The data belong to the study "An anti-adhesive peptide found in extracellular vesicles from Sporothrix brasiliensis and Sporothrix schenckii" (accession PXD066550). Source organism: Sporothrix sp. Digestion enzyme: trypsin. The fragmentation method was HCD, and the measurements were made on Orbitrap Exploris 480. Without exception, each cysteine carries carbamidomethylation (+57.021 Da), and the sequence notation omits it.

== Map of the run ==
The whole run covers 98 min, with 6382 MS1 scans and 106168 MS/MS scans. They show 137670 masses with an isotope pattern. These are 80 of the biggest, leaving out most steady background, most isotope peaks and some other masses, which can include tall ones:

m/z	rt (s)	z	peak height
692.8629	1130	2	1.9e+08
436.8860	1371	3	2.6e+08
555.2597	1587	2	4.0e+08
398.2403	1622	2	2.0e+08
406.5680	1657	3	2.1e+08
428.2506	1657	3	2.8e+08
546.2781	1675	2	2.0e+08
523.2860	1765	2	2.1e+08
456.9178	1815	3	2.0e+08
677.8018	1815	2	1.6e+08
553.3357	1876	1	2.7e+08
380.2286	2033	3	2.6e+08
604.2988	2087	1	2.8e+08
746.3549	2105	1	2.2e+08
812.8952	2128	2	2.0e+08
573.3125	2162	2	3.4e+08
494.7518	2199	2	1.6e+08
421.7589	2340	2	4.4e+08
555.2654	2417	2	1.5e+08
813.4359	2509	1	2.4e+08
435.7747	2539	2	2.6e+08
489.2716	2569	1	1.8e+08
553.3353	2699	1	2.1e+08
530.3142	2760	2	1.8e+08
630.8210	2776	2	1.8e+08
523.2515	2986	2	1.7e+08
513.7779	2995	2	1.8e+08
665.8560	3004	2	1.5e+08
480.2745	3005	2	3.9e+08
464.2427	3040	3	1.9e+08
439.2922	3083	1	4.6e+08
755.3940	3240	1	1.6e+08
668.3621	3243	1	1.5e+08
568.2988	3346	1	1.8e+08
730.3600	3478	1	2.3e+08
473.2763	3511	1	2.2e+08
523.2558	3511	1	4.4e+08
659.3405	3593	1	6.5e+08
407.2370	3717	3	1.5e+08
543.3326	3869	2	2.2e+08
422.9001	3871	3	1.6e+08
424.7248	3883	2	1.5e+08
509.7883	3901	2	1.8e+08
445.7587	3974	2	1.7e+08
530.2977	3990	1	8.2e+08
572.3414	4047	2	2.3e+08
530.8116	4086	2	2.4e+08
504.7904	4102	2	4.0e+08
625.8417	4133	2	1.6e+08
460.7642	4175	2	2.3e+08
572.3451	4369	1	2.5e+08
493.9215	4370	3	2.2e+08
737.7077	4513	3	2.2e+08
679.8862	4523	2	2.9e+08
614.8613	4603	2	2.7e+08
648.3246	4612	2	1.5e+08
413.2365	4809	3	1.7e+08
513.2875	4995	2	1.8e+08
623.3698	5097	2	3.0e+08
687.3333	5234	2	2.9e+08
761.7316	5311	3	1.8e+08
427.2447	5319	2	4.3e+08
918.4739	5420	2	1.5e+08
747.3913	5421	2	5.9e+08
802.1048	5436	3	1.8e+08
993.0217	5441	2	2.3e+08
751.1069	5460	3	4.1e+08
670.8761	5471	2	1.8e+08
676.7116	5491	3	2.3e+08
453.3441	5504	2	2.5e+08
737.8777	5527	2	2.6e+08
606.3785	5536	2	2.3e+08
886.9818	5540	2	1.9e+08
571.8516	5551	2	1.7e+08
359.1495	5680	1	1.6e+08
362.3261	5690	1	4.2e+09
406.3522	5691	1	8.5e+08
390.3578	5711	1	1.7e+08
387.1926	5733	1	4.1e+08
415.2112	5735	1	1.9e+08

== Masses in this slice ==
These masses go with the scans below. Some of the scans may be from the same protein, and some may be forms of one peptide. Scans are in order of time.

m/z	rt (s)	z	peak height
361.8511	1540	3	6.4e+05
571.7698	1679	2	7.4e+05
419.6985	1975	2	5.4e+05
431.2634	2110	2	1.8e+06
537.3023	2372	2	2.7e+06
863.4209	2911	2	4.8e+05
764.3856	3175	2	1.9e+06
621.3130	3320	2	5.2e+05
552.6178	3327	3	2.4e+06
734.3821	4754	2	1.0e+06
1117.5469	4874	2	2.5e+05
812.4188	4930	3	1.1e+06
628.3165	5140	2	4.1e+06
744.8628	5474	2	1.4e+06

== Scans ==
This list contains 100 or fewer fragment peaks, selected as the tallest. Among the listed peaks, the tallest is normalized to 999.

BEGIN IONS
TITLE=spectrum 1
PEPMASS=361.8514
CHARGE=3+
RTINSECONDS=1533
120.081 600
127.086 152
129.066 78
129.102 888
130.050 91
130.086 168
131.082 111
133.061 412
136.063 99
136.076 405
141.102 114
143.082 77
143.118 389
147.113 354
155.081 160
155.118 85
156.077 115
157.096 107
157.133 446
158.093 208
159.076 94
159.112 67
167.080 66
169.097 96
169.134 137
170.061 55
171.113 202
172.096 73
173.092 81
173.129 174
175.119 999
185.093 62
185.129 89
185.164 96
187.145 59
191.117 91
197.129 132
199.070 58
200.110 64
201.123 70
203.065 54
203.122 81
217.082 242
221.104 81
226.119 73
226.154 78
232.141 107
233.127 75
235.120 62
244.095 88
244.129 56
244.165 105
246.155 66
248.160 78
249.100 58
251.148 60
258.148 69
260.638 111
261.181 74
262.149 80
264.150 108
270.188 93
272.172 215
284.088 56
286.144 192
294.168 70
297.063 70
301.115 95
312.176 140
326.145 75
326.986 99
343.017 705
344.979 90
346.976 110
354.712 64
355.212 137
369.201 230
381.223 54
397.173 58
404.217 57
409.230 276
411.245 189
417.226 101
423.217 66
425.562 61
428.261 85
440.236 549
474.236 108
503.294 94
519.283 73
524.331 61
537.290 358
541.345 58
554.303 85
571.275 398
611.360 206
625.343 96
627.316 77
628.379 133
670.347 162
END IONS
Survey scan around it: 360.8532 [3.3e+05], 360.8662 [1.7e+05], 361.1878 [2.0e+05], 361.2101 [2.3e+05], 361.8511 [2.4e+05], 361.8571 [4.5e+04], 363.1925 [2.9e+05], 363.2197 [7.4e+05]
Proposed sequence: DQGLVMAGHR
Match probability: 99%
Competing matches: none close
Protein: Translocon subunit (SEC61, A0ABP0BUI1, Sporothrix eucalyptigena)
Ion assignments: 175.119: y1; 312.176: y2; 369.201: y3; 440.236: y4; 571.275: y5; 286.144: y5^2; 670.347: y6; 244.095: b2; 301.115: b3; 158.093: y1-NH3; 294.168: y2-H2O; 423.217: y4-NH3; 284.088: b3-NH3; 397.173: b4-NH3

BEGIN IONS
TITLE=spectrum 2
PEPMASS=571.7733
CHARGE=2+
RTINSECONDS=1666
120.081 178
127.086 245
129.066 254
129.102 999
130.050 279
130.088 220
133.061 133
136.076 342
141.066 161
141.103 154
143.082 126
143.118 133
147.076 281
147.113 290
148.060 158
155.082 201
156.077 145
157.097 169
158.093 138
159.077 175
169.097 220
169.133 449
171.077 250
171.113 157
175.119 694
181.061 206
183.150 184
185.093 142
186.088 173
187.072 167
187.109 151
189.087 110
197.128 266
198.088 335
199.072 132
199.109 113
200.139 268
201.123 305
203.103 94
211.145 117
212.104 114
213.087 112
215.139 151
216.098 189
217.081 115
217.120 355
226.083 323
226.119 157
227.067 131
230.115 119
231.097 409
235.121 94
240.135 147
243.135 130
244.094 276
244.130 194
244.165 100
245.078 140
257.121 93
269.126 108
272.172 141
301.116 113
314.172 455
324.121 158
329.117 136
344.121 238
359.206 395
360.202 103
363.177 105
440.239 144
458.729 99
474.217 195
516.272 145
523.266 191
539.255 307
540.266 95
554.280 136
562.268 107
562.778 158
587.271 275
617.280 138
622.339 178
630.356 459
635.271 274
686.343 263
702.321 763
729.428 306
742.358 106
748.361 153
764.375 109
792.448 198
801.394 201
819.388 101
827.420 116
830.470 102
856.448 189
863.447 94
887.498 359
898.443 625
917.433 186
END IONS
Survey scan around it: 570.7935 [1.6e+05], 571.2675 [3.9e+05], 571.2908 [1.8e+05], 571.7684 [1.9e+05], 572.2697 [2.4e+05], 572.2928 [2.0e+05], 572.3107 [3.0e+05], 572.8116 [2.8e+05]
Proposed sequence: QDPVYYSNR at M+1
Match probability: 30%
Competing matches: (carb)-DQGLVM(ox)AGHR, probability 15%
The fragments do not clearly separate these candidates.
Protein: TOM (Translocase of outer membrane) complex component (TOM70, A0ABP0DSN4, Sporothrix epigloea), if the peptide is right
Ion assignments under the best match: 175.119: y1; 539.255: y4; 702.321: y5; 801.394: y6; 898.443: y7; 244.094: b2; 158.093: y1-NH3; 226.083: b2-H2O; 227.067: b2-NH3; 324.121: b3-NH3; 216.098: a2; 562.268: parent-H2O^2; 136.076: immonium Y

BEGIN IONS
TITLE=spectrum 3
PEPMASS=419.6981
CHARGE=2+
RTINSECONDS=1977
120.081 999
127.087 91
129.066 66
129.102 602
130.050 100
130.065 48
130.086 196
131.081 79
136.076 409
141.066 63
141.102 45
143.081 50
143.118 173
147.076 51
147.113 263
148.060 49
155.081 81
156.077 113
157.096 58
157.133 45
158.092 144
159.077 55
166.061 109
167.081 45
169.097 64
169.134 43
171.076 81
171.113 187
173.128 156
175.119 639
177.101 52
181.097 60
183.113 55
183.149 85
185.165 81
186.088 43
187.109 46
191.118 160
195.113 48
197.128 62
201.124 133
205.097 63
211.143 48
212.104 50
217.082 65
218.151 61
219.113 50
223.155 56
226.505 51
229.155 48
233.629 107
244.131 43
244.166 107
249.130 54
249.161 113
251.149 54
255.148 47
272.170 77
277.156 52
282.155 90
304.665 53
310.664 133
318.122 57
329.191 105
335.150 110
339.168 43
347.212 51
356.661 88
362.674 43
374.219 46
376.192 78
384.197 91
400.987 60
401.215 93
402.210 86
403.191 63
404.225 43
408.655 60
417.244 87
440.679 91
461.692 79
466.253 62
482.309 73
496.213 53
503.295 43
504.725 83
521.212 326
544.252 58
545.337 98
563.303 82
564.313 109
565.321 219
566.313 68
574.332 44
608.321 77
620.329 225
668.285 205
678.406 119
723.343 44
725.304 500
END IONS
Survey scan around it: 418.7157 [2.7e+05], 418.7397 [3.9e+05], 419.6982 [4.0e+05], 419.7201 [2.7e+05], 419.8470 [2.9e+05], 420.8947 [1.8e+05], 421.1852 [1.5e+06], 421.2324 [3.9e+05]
Proposed sequence: LGFGECR
Match probability: 45%
Competing matches: IGFGECR, probability 45%
Leucine and isoleucine cannot be told apart here.
Protein: Fumarylacetoacetase (SEUCBS140593_008510, A0ABP0CP67, Sporothrix eucalyptigena)
Ion assignments under the best match: 175.119: y1; 335.150: y2; 521.212: y4; 668.285: y5; 725.304: y6; 171.113: b2; 158.092: y1-NH3; 318.122: y2-NH3; 143.118: a2; 120.081: immonium F

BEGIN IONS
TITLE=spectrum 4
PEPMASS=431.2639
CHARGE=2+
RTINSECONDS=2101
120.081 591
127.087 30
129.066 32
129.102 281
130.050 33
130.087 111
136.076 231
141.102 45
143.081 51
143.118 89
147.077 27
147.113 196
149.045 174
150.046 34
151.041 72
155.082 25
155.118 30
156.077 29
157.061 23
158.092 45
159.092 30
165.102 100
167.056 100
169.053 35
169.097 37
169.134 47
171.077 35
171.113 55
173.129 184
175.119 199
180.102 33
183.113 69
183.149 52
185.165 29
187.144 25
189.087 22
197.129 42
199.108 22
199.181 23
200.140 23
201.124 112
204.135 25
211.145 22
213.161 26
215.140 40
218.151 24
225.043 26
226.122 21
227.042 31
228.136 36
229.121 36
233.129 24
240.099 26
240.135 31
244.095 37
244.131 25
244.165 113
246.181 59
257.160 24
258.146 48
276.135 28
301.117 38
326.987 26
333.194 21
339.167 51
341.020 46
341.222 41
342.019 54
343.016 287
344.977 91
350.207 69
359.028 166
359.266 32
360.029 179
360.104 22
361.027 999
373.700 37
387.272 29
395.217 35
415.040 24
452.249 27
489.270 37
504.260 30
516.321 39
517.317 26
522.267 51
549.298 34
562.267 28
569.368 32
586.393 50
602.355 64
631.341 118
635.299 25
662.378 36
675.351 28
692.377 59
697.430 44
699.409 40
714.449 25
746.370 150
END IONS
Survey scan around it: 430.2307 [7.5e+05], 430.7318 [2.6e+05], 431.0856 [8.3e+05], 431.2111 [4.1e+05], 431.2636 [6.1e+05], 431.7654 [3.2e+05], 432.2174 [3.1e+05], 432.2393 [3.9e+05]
Proposed sequence: FQQVIVK
Match probability: 90%
Competing matches: none close
Protein: Heat shock protein hsp98 (HSP98, A0ABP0CFX1, Sporothrix eucalyptigena)
Ion assignments: 147.113: y1; 246.181: y2; 359.266: y3; 586.393: y5; 714.449: y6; 276.135: b2; 129.102: y1-H2O; 130.087: y1-NH3; 569.368: y5-NH3; 697.430: y6-NH3; 120.081: immonium F

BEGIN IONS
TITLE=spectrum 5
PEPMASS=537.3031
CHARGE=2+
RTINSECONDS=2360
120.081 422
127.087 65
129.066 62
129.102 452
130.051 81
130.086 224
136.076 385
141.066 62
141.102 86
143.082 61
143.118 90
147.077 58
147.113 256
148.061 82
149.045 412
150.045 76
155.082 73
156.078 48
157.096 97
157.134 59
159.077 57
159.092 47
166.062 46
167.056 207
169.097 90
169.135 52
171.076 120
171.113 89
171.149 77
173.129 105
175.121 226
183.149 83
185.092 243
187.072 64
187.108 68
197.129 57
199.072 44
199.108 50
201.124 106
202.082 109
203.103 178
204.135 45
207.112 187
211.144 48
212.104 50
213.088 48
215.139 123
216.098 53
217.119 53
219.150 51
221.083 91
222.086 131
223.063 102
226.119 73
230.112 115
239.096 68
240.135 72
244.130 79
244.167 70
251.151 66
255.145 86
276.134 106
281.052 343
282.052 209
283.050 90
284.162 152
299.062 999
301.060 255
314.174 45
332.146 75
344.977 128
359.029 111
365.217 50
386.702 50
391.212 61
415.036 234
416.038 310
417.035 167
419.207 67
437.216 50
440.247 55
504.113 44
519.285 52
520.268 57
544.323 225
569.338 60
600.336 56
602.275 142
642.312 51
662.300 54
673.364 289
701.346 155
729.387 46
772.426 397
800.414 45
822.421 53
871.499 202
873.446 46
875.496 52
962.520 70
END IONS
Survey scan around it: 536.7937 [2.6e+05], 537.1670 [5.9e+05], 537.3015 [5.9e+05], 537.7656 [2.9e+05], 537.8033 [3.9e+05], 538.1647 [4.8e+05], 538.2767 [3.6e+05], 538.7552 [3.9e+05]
Proposed sequence: TTVVEGLAQR
Match probability: 99%
Competing matches: none close
Protein: Heat shock protein hsp98 (HSP98, A0ABP0CFX1, Sporothrix eucalyptigena)
Ion assignments: 175.121: y1; 544.323: y5; 673.364: y6; 772.426: y7; 871.499: y8; 203.103: b2; 185.092: b2-H2O; 284.162: b3-H2O

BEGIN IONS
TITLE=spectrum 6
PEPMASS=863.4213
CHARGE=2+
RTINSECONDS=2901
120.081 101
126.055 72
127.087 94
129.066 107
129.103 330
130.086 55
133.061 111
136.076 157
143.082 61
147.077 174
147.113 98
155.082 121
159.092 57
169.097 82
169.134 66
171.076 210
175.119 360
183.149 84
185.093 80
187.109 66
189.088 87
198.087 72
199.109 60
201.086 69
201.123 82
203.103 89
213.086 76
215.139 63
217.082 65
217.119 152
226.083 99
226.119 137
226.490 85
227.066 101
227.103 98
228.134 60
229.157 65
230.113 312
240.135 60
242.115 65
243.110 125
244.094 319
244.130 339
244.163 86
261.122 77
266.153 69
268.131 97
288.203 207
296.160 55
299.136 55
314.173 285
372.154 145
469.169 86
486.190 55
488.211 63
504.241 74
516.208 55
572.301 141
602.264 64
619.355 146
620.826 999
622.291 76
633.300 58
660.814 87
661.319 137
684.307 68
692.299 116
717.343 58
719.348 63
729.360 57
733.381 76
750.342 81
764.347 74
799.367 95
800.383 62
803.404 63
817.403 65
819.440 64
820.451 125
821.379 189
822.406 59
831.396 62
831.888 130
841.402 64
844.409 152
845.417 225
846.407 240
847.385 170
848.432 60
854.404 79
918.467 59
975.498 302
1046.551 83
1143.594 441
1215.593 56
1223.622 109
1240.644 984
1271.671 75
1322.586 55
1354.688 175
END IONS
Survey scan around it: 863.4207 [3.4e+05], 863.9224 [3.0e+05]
Proposed sequence: DQQNPPAGANNPSFLR
Match probability: 99%
Competing matches: none close
Protein: Heat shock protein hsp98 (HSP98, A0ABP0CFX1, Sporothrix eucalyptigena)
Ion assignments: 175.119: y1; 288.203: y2; 619.355: y5; 975.498: y9; 1143.594: y11; 572.301: y11^2; 1240.644: y12; 620.826: y12^2; 1354.688: y13; 244.094: b2; 372.154: b3; 486.190: b4; 1223.622: y12-NH3; 226.083: b2-H2O; 227.066: b2-NH3; 469.169: b4-NH3; 226.119: int(PAG); 243.110: int(GAN); 266.153: int(PPA); 299.136: int(NPS); 120.081: immonium F

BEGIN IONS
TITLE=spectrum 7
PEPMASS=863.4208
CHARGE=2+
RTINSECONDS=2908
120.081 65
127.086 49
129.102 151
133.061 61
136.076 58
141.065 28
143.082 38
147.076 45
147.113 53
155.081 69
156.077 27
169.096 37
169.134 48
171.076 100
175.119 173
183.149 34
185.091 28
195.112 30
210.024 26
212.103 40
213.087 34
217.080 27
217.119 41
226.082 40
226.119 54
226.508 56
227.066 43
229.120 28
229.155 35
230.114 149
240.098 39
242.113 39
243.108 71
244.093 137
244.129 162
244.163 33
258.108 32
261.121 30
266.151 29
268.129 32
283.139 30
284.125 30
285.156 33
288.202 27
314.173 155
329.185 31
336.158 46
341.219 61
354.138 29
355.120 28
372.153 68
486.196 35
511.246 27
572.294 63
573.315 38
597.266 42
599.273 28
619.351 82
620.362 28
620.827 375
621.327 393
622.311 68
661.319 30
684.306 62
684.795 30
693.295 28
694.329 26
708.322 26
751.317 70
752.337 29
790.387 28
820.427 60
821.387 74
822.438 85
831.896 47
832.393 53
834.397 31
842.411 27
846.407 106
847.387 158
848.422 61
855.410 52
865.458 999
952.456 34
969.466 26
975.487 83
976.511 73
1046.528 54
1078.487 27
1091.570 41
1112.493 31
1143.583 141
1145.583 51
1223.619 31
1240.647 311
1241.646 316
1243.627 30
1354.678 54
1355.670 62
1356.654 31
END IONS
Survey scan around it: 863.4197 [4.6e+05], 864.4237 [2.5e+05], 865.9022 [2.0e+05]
Same precursor as scan 6 and at about the same time. The peaks in common include that scan's y2, y5, y9, y11, y11^2, y12, y12^2 and y13.
Proposed sequence: DQQNPPAGANNPSFLR
Match probability: 99%
Competing matches: none close
Protein: Heat shock protein hsp98 (HSP98, A0ABP0CFX1, Sporothrix eucalyptigena)
Ion assignments: 175.119: y1; 288.202: y2; 619.351: y5; 975.487: y9; 1046.528: y10; 1143.583: y11; 572.294: y11^2; 1240.647: y12; 620.827: y12^2; 1354.678: y13; 244.093: b2; 372.153: b3; 486.196: b4; 1223.619: y12-NH3; 226.082: b2-H2O; 227.066: b2-NH3; 354.138: b3-H2O; 355.120: b3-NH3; 226.119: int(PAG); 243.108: int(GAN); 266.151: int(PPA); 120.081: immonium F; 621.327: y12^2 13C; 1241.646: y12 13C; 1355.670: y13 13C

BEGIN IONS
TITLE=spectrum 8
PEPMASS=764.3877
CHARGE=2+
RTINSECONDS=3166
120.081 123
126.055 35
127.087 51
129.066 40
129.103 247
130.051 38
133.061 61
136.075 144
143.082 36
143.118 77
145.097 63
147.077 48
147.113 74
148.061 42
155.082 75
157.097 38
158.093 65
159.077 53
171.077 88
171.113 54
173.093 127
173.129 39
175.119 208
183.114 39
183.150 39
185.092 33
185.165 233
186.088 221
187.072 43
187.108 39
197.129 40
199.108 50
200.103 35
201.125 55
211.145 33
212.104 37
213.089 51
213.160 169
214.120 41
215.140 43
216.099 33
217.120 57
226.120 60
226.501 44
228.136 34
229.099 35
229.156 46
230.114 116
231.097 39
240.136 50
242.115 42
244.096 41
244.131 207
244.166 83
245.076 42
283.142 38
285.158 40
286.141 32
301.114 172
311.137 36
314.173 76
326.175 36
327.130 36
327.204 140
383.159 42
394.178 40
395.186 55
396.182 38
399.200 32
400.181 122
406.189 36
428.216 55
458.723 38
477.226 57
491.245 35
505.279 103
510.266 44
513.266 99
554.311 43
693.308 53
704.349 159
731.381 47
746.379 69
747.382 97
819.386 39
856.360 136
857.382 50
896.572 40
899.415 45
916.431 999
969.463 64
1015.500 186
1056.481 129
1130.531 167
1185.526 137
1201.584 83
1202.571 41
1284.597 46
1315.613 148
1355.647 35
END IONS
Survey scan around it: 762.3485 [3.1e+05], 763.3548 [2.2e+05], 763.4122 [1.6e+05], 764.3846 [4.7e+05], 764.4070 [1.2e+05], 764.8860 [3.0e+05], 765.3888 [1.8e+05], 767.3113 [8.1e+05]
Proposed sequence: IVNADVPDNLAACR
Match probability: 99%
Competing matches: none close
Protein: a variant or close relative of Heat shock protein hsp98 (HSP98, A0ABP0CFX1, Sporothrix eucalyptigena)
Ion assignments: 175.119: y1; 406.189: y3; 477.226: y4; 704.349: y6; 819.386: y7; 916.431: y8; 458.723: y8^2; 1015.500: y9; 1130.531: y10; 1201.584: y11; 1315.613: y12; 213.160: b2; 327.204: b3; 513.266: b5; 158.093: y1-NH3; 899.415: y8-NH3; 185.165: a2; 285.158: int(VNA); 286.141: int(ADV); 301.114: int(NAD); 327.130: int(PDN)

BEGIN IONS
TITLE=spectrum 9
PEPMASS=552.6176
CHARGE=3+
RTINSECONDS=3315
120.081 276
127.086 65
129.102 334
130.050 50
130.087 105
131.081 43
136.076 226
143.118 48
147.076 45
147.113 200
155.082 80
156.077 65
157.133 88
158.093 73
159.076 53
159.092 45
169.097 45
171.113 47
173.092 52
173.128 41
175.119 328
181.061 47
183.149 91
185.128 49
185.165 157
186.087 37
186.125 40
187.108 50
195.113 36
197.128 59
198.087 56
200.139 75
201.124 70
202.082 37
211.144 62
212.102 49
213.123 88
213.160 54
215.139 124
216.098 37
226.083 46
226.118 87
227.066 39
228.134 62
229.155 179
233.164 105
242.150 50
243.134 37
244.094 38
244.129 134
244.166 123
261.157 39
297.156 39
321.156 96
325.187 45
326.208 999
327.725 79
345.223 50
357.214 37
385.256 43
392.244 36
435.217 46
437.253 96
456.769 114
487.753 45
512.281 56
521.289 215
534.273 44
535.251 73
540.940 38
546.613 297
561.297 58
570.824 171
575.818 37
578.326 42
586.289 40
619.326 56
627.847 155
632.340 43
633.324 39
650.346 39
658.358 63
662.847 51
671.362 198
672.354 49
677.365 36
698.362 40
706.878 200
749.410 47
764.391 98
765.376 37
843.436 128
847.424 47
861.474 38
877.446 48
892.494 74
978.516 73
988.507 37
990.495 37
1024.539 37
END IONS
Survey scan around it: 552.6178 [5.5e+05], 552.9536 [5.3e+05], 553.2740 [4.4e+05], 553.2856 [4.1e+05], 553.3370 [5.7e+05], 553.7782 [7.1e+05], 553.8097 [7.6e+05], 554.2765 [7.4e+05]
Proposed sequence: QDASNVEEELRPLR
Match probability: 99%
Competing matches: none close
Protein: Heat shock protein hsp98 (HSP98, A0ABP0CFX1, Sporothrix eucalyptigena)
Ion assignments: 175.119: y1; 385.256: y3; 327.725: y5^2; 392.244: y6^2; 456.769: y7^2; 521.289: y8^2; 570.824: y9^2; 627.847: y10^2; 671.362: y11^2; 706.878: y12^2; 764.391: y13^2; 244.094: b2; 158.093: y1-NH3; 1024.539: y8-NH3; 512.281: y8-H2O^2; 619.326: y10-NH3^2; 662.847: y11-NH3^2; 698.362: y12-NH3^2; 226.083: b2-H2O; 227.066: b2-NH3; 216.098: a2; 546.613: parent-H2O^3

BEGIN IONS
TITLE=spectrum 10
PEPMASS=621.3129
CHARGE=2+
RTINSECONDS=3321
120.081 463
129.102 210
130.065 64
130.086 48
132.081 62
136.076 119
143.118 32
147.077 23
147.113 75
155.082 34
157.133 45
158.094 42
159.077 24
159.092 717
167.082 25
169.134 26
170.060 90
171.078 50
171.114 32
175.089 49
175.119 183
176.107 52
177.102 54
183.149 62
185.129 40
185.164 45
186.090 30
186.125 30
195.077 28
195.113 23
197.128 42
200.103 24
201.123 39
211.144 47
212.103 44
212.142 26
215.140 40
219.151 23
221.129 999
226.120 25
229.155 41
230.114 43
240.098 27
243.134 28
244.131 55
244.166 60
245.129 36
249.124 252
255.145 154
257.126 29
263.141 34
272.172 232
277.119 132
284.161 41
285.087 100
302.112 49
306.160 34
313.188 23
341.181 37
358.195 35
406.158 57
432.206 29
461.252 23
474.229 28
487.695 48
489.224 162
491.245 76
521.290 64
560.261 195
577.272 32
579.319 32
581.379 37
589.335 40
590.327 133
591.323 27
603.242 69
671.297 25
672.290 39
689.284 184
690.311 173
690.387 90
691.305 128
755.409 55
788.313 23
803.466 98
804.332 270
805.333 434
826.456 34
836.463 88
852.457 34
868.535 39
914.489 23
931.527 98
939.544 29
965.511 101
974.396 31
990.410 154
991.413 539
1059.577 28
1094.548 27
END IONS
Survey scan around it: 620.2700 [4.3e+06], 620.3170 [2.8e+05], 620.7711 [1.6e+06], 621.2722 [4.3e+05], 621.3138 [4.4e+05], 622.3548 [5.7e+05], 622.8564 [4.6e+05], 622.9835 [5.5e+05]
Proposed sequence: FEEFVVTQSR
Match probability: 60%
Competing matches: none close
Protein: Component of SWI/SNF global activator complex (SWI1, A0ABP0B496, Sporothrix eucalyptigena), if the peptide is right
Ion assignments: 175.119: y1; 590.327: y5; 836.463: y7; 965.511: y8; 1094.548: y9; 277.119: b2; 406.158: b3; 158.094: y1-NH3; 474.229: y4-NH3; 249.124: a2; 120.081: immonium F
Probable second peptide in the scan: TFWDEAGCPR/2 at m/z 619.77, with 272.172: y2; 432.206: y3; 489.224: y4; 560.261: y5; 804.332: y7; 990.410: y8

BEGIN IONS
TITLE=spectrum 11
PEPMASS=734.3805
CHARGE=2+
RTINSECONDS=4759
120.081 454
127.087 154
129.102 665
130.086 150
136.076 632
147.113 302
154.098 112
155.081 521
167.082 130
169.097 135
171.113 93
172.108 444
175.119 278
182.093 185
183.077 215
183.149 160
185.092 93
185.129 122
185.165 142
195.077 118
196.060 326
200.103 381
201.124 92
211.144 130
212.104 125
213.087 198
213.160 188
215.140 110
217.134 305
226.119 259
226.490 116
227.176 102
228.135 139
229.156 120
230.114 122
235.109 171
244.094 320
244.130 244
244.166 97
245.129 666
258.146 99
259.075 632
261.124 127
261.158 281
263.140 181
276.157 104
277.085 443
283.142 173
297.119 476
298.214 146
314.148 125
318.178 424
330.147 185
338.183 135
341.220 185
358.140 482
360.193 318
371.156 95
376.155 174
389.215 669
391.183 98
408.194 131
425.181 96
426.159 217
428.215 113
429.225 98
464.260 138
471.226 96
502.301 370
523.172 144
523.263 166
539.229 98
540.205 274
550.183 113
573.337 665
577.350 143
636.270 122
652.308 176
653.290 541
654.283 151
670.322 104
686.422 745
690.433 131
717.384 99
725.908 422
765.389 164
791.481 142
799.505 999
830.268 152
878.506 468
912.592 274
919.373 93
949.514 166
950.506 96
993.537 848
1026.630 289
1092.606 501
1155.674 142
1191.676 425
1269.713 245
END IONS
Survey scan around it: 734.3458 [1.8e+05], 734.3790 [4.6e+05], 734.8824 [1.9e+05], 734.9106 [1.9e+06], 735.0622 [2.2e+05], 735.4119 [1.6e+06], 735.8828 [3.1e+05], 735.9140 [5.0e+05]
Proposed sequence: EM(ox)VVDSTLLFAAR
Match probability: 99%
Competing matches: none close
Protein: Ribosome biogenesis protein RLP24 (RLP24, A0ABP0CWS6, Sporothrix eucalyptigena)
Ion assignments: 175.119: y1; 464.260: y4; 577.350: y5; 690.433: y6; 791.481: y7; 878.506: y8; 993.537: y9; 1092.606: y10; 1191.676: y11; 277.085: b2; 376.155: b3; 213.087: b2-CH4SO; 259.075: b2-H2O; 358.140: b3-H2O; 120.081: immonium F
Probable second peptide in the scan: QANENIIIALAGNK/2 at m/z 734.91, with 147.113: y1; 200.103: b2; 261.158: y2; 314.148: b3; 318.178: y3; 389.215: y4; 502.301: y5; 573.337: y6; 686.422: y7; 799.505: y8; 912.592: y9; 1026.630: y10; 1155.674: y11; 1269.713: y12

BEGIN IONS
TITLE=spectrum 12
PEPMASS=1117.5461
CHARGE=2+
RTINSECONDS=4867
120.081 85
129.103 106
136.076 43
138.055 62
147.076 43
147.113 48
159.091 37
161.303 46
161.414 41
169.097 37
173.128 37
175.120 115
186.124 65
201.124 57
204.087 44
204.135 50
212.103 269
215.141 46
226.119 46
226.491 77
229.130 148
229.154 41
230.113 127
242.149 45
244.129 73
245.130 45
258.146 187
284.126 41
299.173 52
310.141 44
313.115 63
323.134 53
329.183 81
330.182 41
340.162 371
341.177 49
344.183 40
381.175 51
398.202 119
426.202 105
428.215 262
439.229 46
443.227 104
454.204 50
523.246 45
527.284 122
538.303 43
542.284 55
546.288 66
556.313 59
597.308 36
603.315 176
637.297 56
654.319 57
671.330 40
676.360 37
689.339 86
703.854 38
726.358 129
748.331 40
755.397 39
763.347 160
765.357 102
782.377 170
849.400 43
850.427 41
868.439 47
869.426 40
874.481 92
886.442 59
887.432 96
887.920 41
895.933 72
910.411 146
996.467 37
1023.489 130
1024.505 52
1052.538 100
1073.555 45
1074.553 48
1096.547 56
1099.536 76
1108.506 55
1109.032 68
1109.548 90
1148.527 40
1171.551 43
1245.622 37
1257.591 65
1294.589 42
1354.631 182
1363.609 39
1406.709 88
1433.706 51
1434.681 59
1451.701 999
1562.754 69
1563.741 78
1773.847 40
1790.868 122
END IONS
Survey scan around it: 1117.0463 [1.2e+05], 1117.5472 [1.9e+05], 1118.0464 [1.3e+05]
Proposed sequence: SGLANPNQPPSFLFCGPSGTGK at M+1
Match probability: 99%
Competing matches: none close
Protein: Heat shock protein hsp98 (HSP98, A0ABP0CFX1, Sporothrix eucalyptigena)
Ion assignments: 147.113: y1; 204.135: y2; 546.288: y6; 603.315: y7; 763.347: y8; 910.411: y9; 1023.489: y10; 1257.591: y12; 1354.631: y13; 1451.701: y14; 726.358: y14^2; 1790.868: y17; 895.933: y17^2; 258.146: b3; 329.183: b4; 443.227: b5; 654.319: b7; 782.377: b8; 129.103: y1-H2O; 186.124: y2-H2O; 1433.706: y14-H2O; 1434.681: y14-NH3; 1562.754: y15-NH3; 1773.847: y17-NH3; 887.432: y17-NH3^2; 426.202: b5-NH3; 523.246: b6-NH3; 637.297: b7-NH3; 765.357: b8-NH3; 1108.506: parent-NH3^2; 212.103: int(NP); 226.119: int(QP); 242.149: int(GLA); 299.173: int(LAN); 340.162: int(PNQ); 454.204: int(NPNQ); 120.081: immonium F

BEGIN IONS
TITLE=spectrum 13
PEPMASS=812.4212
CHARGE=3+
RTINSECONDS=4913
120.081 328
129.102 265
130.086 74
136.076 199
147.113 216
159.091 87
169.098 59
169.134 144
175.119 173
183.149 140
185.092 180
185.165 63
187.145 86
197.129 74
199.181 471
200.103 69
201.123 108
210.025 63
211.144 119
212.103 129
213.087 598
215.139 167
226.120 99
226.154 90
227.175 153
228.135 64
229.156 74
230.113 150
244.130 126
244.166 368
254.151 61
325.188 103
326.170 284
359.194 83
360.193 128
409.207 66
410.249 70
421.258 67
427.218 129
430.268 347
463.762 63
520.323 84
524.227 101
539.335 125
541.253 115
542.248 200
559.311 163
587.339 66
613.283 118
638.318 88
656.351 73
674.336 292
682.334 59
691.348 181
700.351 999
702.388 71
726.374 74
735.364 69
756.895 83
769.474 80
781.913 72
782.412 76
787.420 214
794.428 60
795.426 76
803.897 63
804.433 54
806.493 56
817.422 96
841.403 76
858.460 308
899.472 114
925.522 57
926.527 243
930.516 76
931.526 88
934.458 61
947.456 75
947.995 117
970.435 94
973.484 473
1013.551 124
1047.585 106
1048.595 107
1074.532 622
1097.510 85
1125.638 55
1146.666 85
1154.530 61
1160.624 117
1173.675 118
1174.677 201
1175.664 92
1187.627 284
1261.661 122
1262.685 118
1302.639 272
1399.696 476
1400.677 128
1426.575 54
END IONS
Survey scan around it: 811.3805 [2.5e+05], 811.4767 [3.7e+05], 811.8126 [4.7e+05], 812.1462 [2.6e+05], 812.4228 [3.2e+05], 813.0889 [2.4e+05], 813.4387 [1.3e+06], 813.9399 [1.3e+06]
Proposed sequence: LPSQDPPPDQVTFSPSLHAVFR
Match probability: 90%
Competing matches: none close
Protein: a variant or close relative of Heat shock protein hsp98 (HSP98, A0ABP0CFX1, Sporothrix eucalyptigena)
Ion assignments: 175.119: y1; 421.258: y3; 926.527: y8; 463.762: y8^2; 1013.551: y9; 1160.624: y10; 1261.661: y11; 899.472: y16^2; 947.995: y17^2; 211.144: b2; 541.253: b5; 638.318: b6; 735.364: b7; 947.456: b9; 409.207: b4-NH3; 524.227: b5-NH3; 183.149: a2; 120.081: immonium F

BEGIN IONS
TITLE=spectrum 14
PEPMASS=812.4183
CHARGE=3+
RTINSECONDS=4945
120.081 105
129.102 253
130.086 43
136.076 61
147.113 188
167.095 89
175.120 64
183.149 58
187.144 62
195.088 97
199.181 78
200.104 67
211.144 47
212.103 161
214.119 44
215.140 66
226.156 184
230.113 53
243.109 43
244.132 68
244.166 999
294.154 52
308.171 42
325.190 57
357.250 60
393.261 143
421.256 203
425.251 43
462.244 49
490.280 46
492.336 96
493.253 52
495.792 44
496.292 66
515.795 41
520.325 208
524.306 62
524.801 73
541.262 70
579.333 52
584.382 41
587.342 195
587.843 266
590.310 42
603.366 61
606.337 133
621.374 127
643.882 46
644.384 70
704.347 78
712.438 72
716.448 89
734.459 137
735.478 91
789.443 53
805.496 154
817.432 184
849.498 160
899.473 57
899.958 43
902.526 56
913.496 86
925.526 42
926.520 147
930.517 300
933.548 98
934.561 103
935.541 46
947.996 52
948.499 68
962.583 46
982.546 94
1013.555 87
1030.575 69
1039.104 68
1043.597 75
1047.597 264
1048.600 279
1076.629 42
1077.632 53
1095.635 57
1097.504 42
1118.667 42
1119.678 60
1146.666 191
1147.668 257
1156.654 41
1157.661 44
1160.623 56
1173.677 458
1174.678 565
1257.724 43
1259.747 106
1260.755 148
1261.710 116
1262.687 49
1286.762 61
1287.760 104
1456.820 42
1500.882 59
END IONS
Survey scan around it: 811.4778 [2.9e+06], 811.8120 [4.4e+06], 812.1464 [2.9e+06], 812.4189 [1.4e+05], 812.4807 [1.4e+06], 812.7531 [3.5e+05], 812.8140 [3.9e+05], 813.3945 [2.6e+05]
The same precursor as scan 13. The peaks in common include scan 13's b5, y1, y3, y8, y9, y10, y16^2 and y17^2.
Proposed sequence: LPSQDPPPDQVTFSPSLHAVFR
Match probability: 90%
Competing matches: none close
Protein: a variant or close relative of Heat shock protein hsp98 (HSP98, A0ABP0CFX1, Sporothrix eucalyptigena)
Ion assignments: 175.120: y1; 421.256: y3; 926.520: y8; 1013.555: y9; 1160.623: y10; 899.473: y16^2; 947.996: y17^2; 211.144: b2; 541.262: b5; 183.149: a2; 120.081: immonium F; 948.499: y17^2 13C

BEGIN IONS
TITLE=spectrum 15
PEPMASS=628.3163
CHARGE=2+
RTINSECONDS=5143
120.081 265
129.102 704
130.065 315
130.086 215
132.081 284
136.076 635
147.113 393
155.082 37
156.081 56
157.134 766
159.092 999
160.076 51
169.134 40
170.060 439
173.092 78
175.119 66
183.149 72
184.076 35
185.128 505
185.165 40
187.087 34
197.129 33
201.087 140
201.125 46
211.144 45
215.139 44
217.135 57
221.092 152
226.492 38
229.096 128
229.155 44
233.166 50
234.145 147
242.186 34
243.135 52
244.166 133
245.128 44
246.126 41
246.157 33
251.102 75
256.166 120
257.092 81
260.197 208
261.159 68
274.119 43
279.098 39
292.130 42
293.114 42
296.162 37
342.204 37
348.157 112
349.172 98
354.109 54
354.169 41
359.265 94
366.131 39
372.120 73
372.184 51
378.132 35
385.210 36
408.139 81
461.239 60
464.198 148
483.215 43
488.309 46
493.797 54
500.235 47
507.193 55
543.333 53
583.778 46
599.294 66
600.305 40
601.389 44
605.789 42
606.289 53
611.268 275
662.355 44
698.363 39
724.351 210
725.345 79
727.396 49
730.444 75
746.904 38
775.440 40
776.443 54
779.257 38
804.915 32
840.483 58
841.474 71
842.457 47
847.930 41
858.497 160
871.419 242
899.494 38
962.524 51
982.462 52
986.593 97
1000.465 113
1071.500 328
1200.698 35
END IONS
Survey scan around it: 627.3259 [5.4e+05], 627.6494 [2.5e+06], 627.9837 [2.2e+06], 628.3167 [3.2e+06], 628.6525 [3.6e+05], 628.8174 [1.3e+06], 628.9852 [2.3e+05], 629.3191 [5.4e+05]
Proposed sequence: ALAEFLFDDSK
Match probability: 99%
Competing matches: none close
Protein: Heat shock protein hsp98 (HSP98, A0ABP0CFX1, Sporothrix eucalyptigena)
Ion assignments: 147.113: y1; 234.145: y2; 349.172: y3; 464.198: y4; 611.268: y5; 724.351: y6; 871.419: y7; 1000.465: y8; 1071.500: y9; 185.128: b2; 256.166: b3; 385.210: b4; 129.102: y1-H2O; 130.086: y1-NH3; 354.169: y6-NH3^2; 157.134: a2; 348.157: int(AEF); 378.132: int(FDD); 461.239: int(LAEF); 120.081: immonium F
Probable second peptide in the scan: WSDYEDVKQELEVLK/3 at m/z 627.65, with 260.197: y2; 274.119: b2; 359.265: y3; 488.309: y4; 601.389: y5; 858.497: y7; 986.593: y8

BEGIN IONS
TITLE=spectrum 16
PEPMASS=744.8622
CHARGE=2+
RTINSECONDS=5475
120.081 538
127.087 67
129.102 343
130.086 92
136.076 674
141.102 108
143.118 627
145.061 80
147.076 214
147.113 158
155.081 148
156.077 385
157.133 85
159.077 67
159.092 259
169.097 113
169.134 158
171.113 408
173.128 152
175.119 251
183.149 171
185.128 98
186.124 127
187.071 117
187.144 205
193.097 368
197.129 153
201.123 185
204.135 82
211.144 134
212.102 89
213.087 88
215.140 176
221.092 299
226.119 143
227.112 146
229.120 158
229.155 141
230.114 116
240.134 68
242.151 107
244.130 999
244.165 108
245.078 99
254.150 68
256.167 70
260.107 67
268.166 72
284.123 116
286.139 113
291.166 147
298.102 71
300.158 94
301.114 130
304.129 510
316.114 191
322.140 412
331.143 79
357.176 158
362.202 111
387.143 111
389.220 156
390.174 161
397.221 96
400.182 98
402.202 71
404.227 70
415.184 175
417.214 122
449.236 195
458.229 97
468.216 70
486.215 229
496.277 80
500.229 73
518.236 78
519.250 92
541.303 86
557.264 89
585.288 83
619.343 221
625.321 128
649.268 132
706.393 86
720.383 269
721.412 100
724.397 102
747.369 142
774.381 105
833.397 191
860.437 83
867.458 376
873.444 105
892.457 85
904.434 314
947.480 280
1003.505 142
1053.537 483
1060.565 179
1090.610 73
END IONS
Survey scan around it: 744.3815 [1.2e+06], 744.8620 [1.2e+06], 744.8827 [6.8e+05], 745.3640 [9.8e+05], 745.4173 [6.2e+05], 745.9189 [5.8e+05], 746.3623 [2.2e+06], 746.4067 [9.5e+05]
Proposed sequence: AVEDAVALAMQYAH
Match probability: 99%
Competing matches: none close
Protein: Heat shock protein hsp98 (HSP98, A0ABP0CFX1, Sporothrix eucalyptigena)
Ion assignments: 156.077: y1; 227.112: y2; 390.174: y3; 518.236: y4; 649.268: y5; 833.397: y7; 904.434: y8; 1003.505: y9; 171.113: b2; 300.158: b3; 415.184: b4; 486.215: b5; 585.288: b6; 468.216: b5-H2O; 143.118: a2; 242.151: int(AVA); 256.167: int(ALA); 286.139: int(DAV); 298.102: int(EDA-H2O); 316.114: int(EDA); 331.143: int(AMQ); 357.176: int(DAVA); 136.076: immonium Y

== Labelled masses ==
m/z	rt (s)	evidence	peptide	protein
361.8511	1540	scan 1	DQGLVMAGHR	SEC61
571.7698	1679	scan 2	QDPVYYSNR at M+1 (only a guess)	TOM70, if the peptide is right
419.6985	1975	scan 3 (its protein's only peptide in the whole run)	LGFGECR (I or L uncertain)	Fumarylacetoacetase (A0ABP0CP67) (rests on one peptide)
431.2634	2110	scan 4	FQQVIVK	HSP98
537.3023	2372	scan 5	TTVVEGLAQR	HSP98
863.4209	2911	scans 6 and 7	DQQNPPAGANNPSFLR	HSP98
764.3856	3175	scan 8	IVNADVPDNLAACR	a variant or close relative of HSP98
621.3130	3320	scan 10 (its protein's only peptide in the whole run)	FEEFVVTQSR (uncertain)	SWI1, if the peptide is right (rests on one peptide)
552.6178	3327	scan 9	QDASNVEEELRPLR	HSP98
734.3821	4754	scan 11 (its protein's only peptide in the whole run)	EM(ox)VVDSTLLFAAR	RLP24 (rests on one peptide)
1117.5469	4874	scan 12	SGLANPNQPPSFLFCGPSGTGK at M+1	HSP98
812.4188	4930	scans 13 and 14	LPSQDPPPDQVTFSPSLHAVFR	a variant or close relative of HSP98
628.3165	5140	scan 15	ALAEFLFDDSK	HSP98
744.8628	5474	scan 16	AVEDAVALAMQYAH	HSP98

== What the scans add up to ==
- Scans 4, 5, 6, 7, 8, 9, 12, 13, 14, 15 and 16: 9 peptides of Heat shock protein hsp98 (HSP98, A0ABP0CFX1, Sporothrix eucalyptigena) or of its close relatives.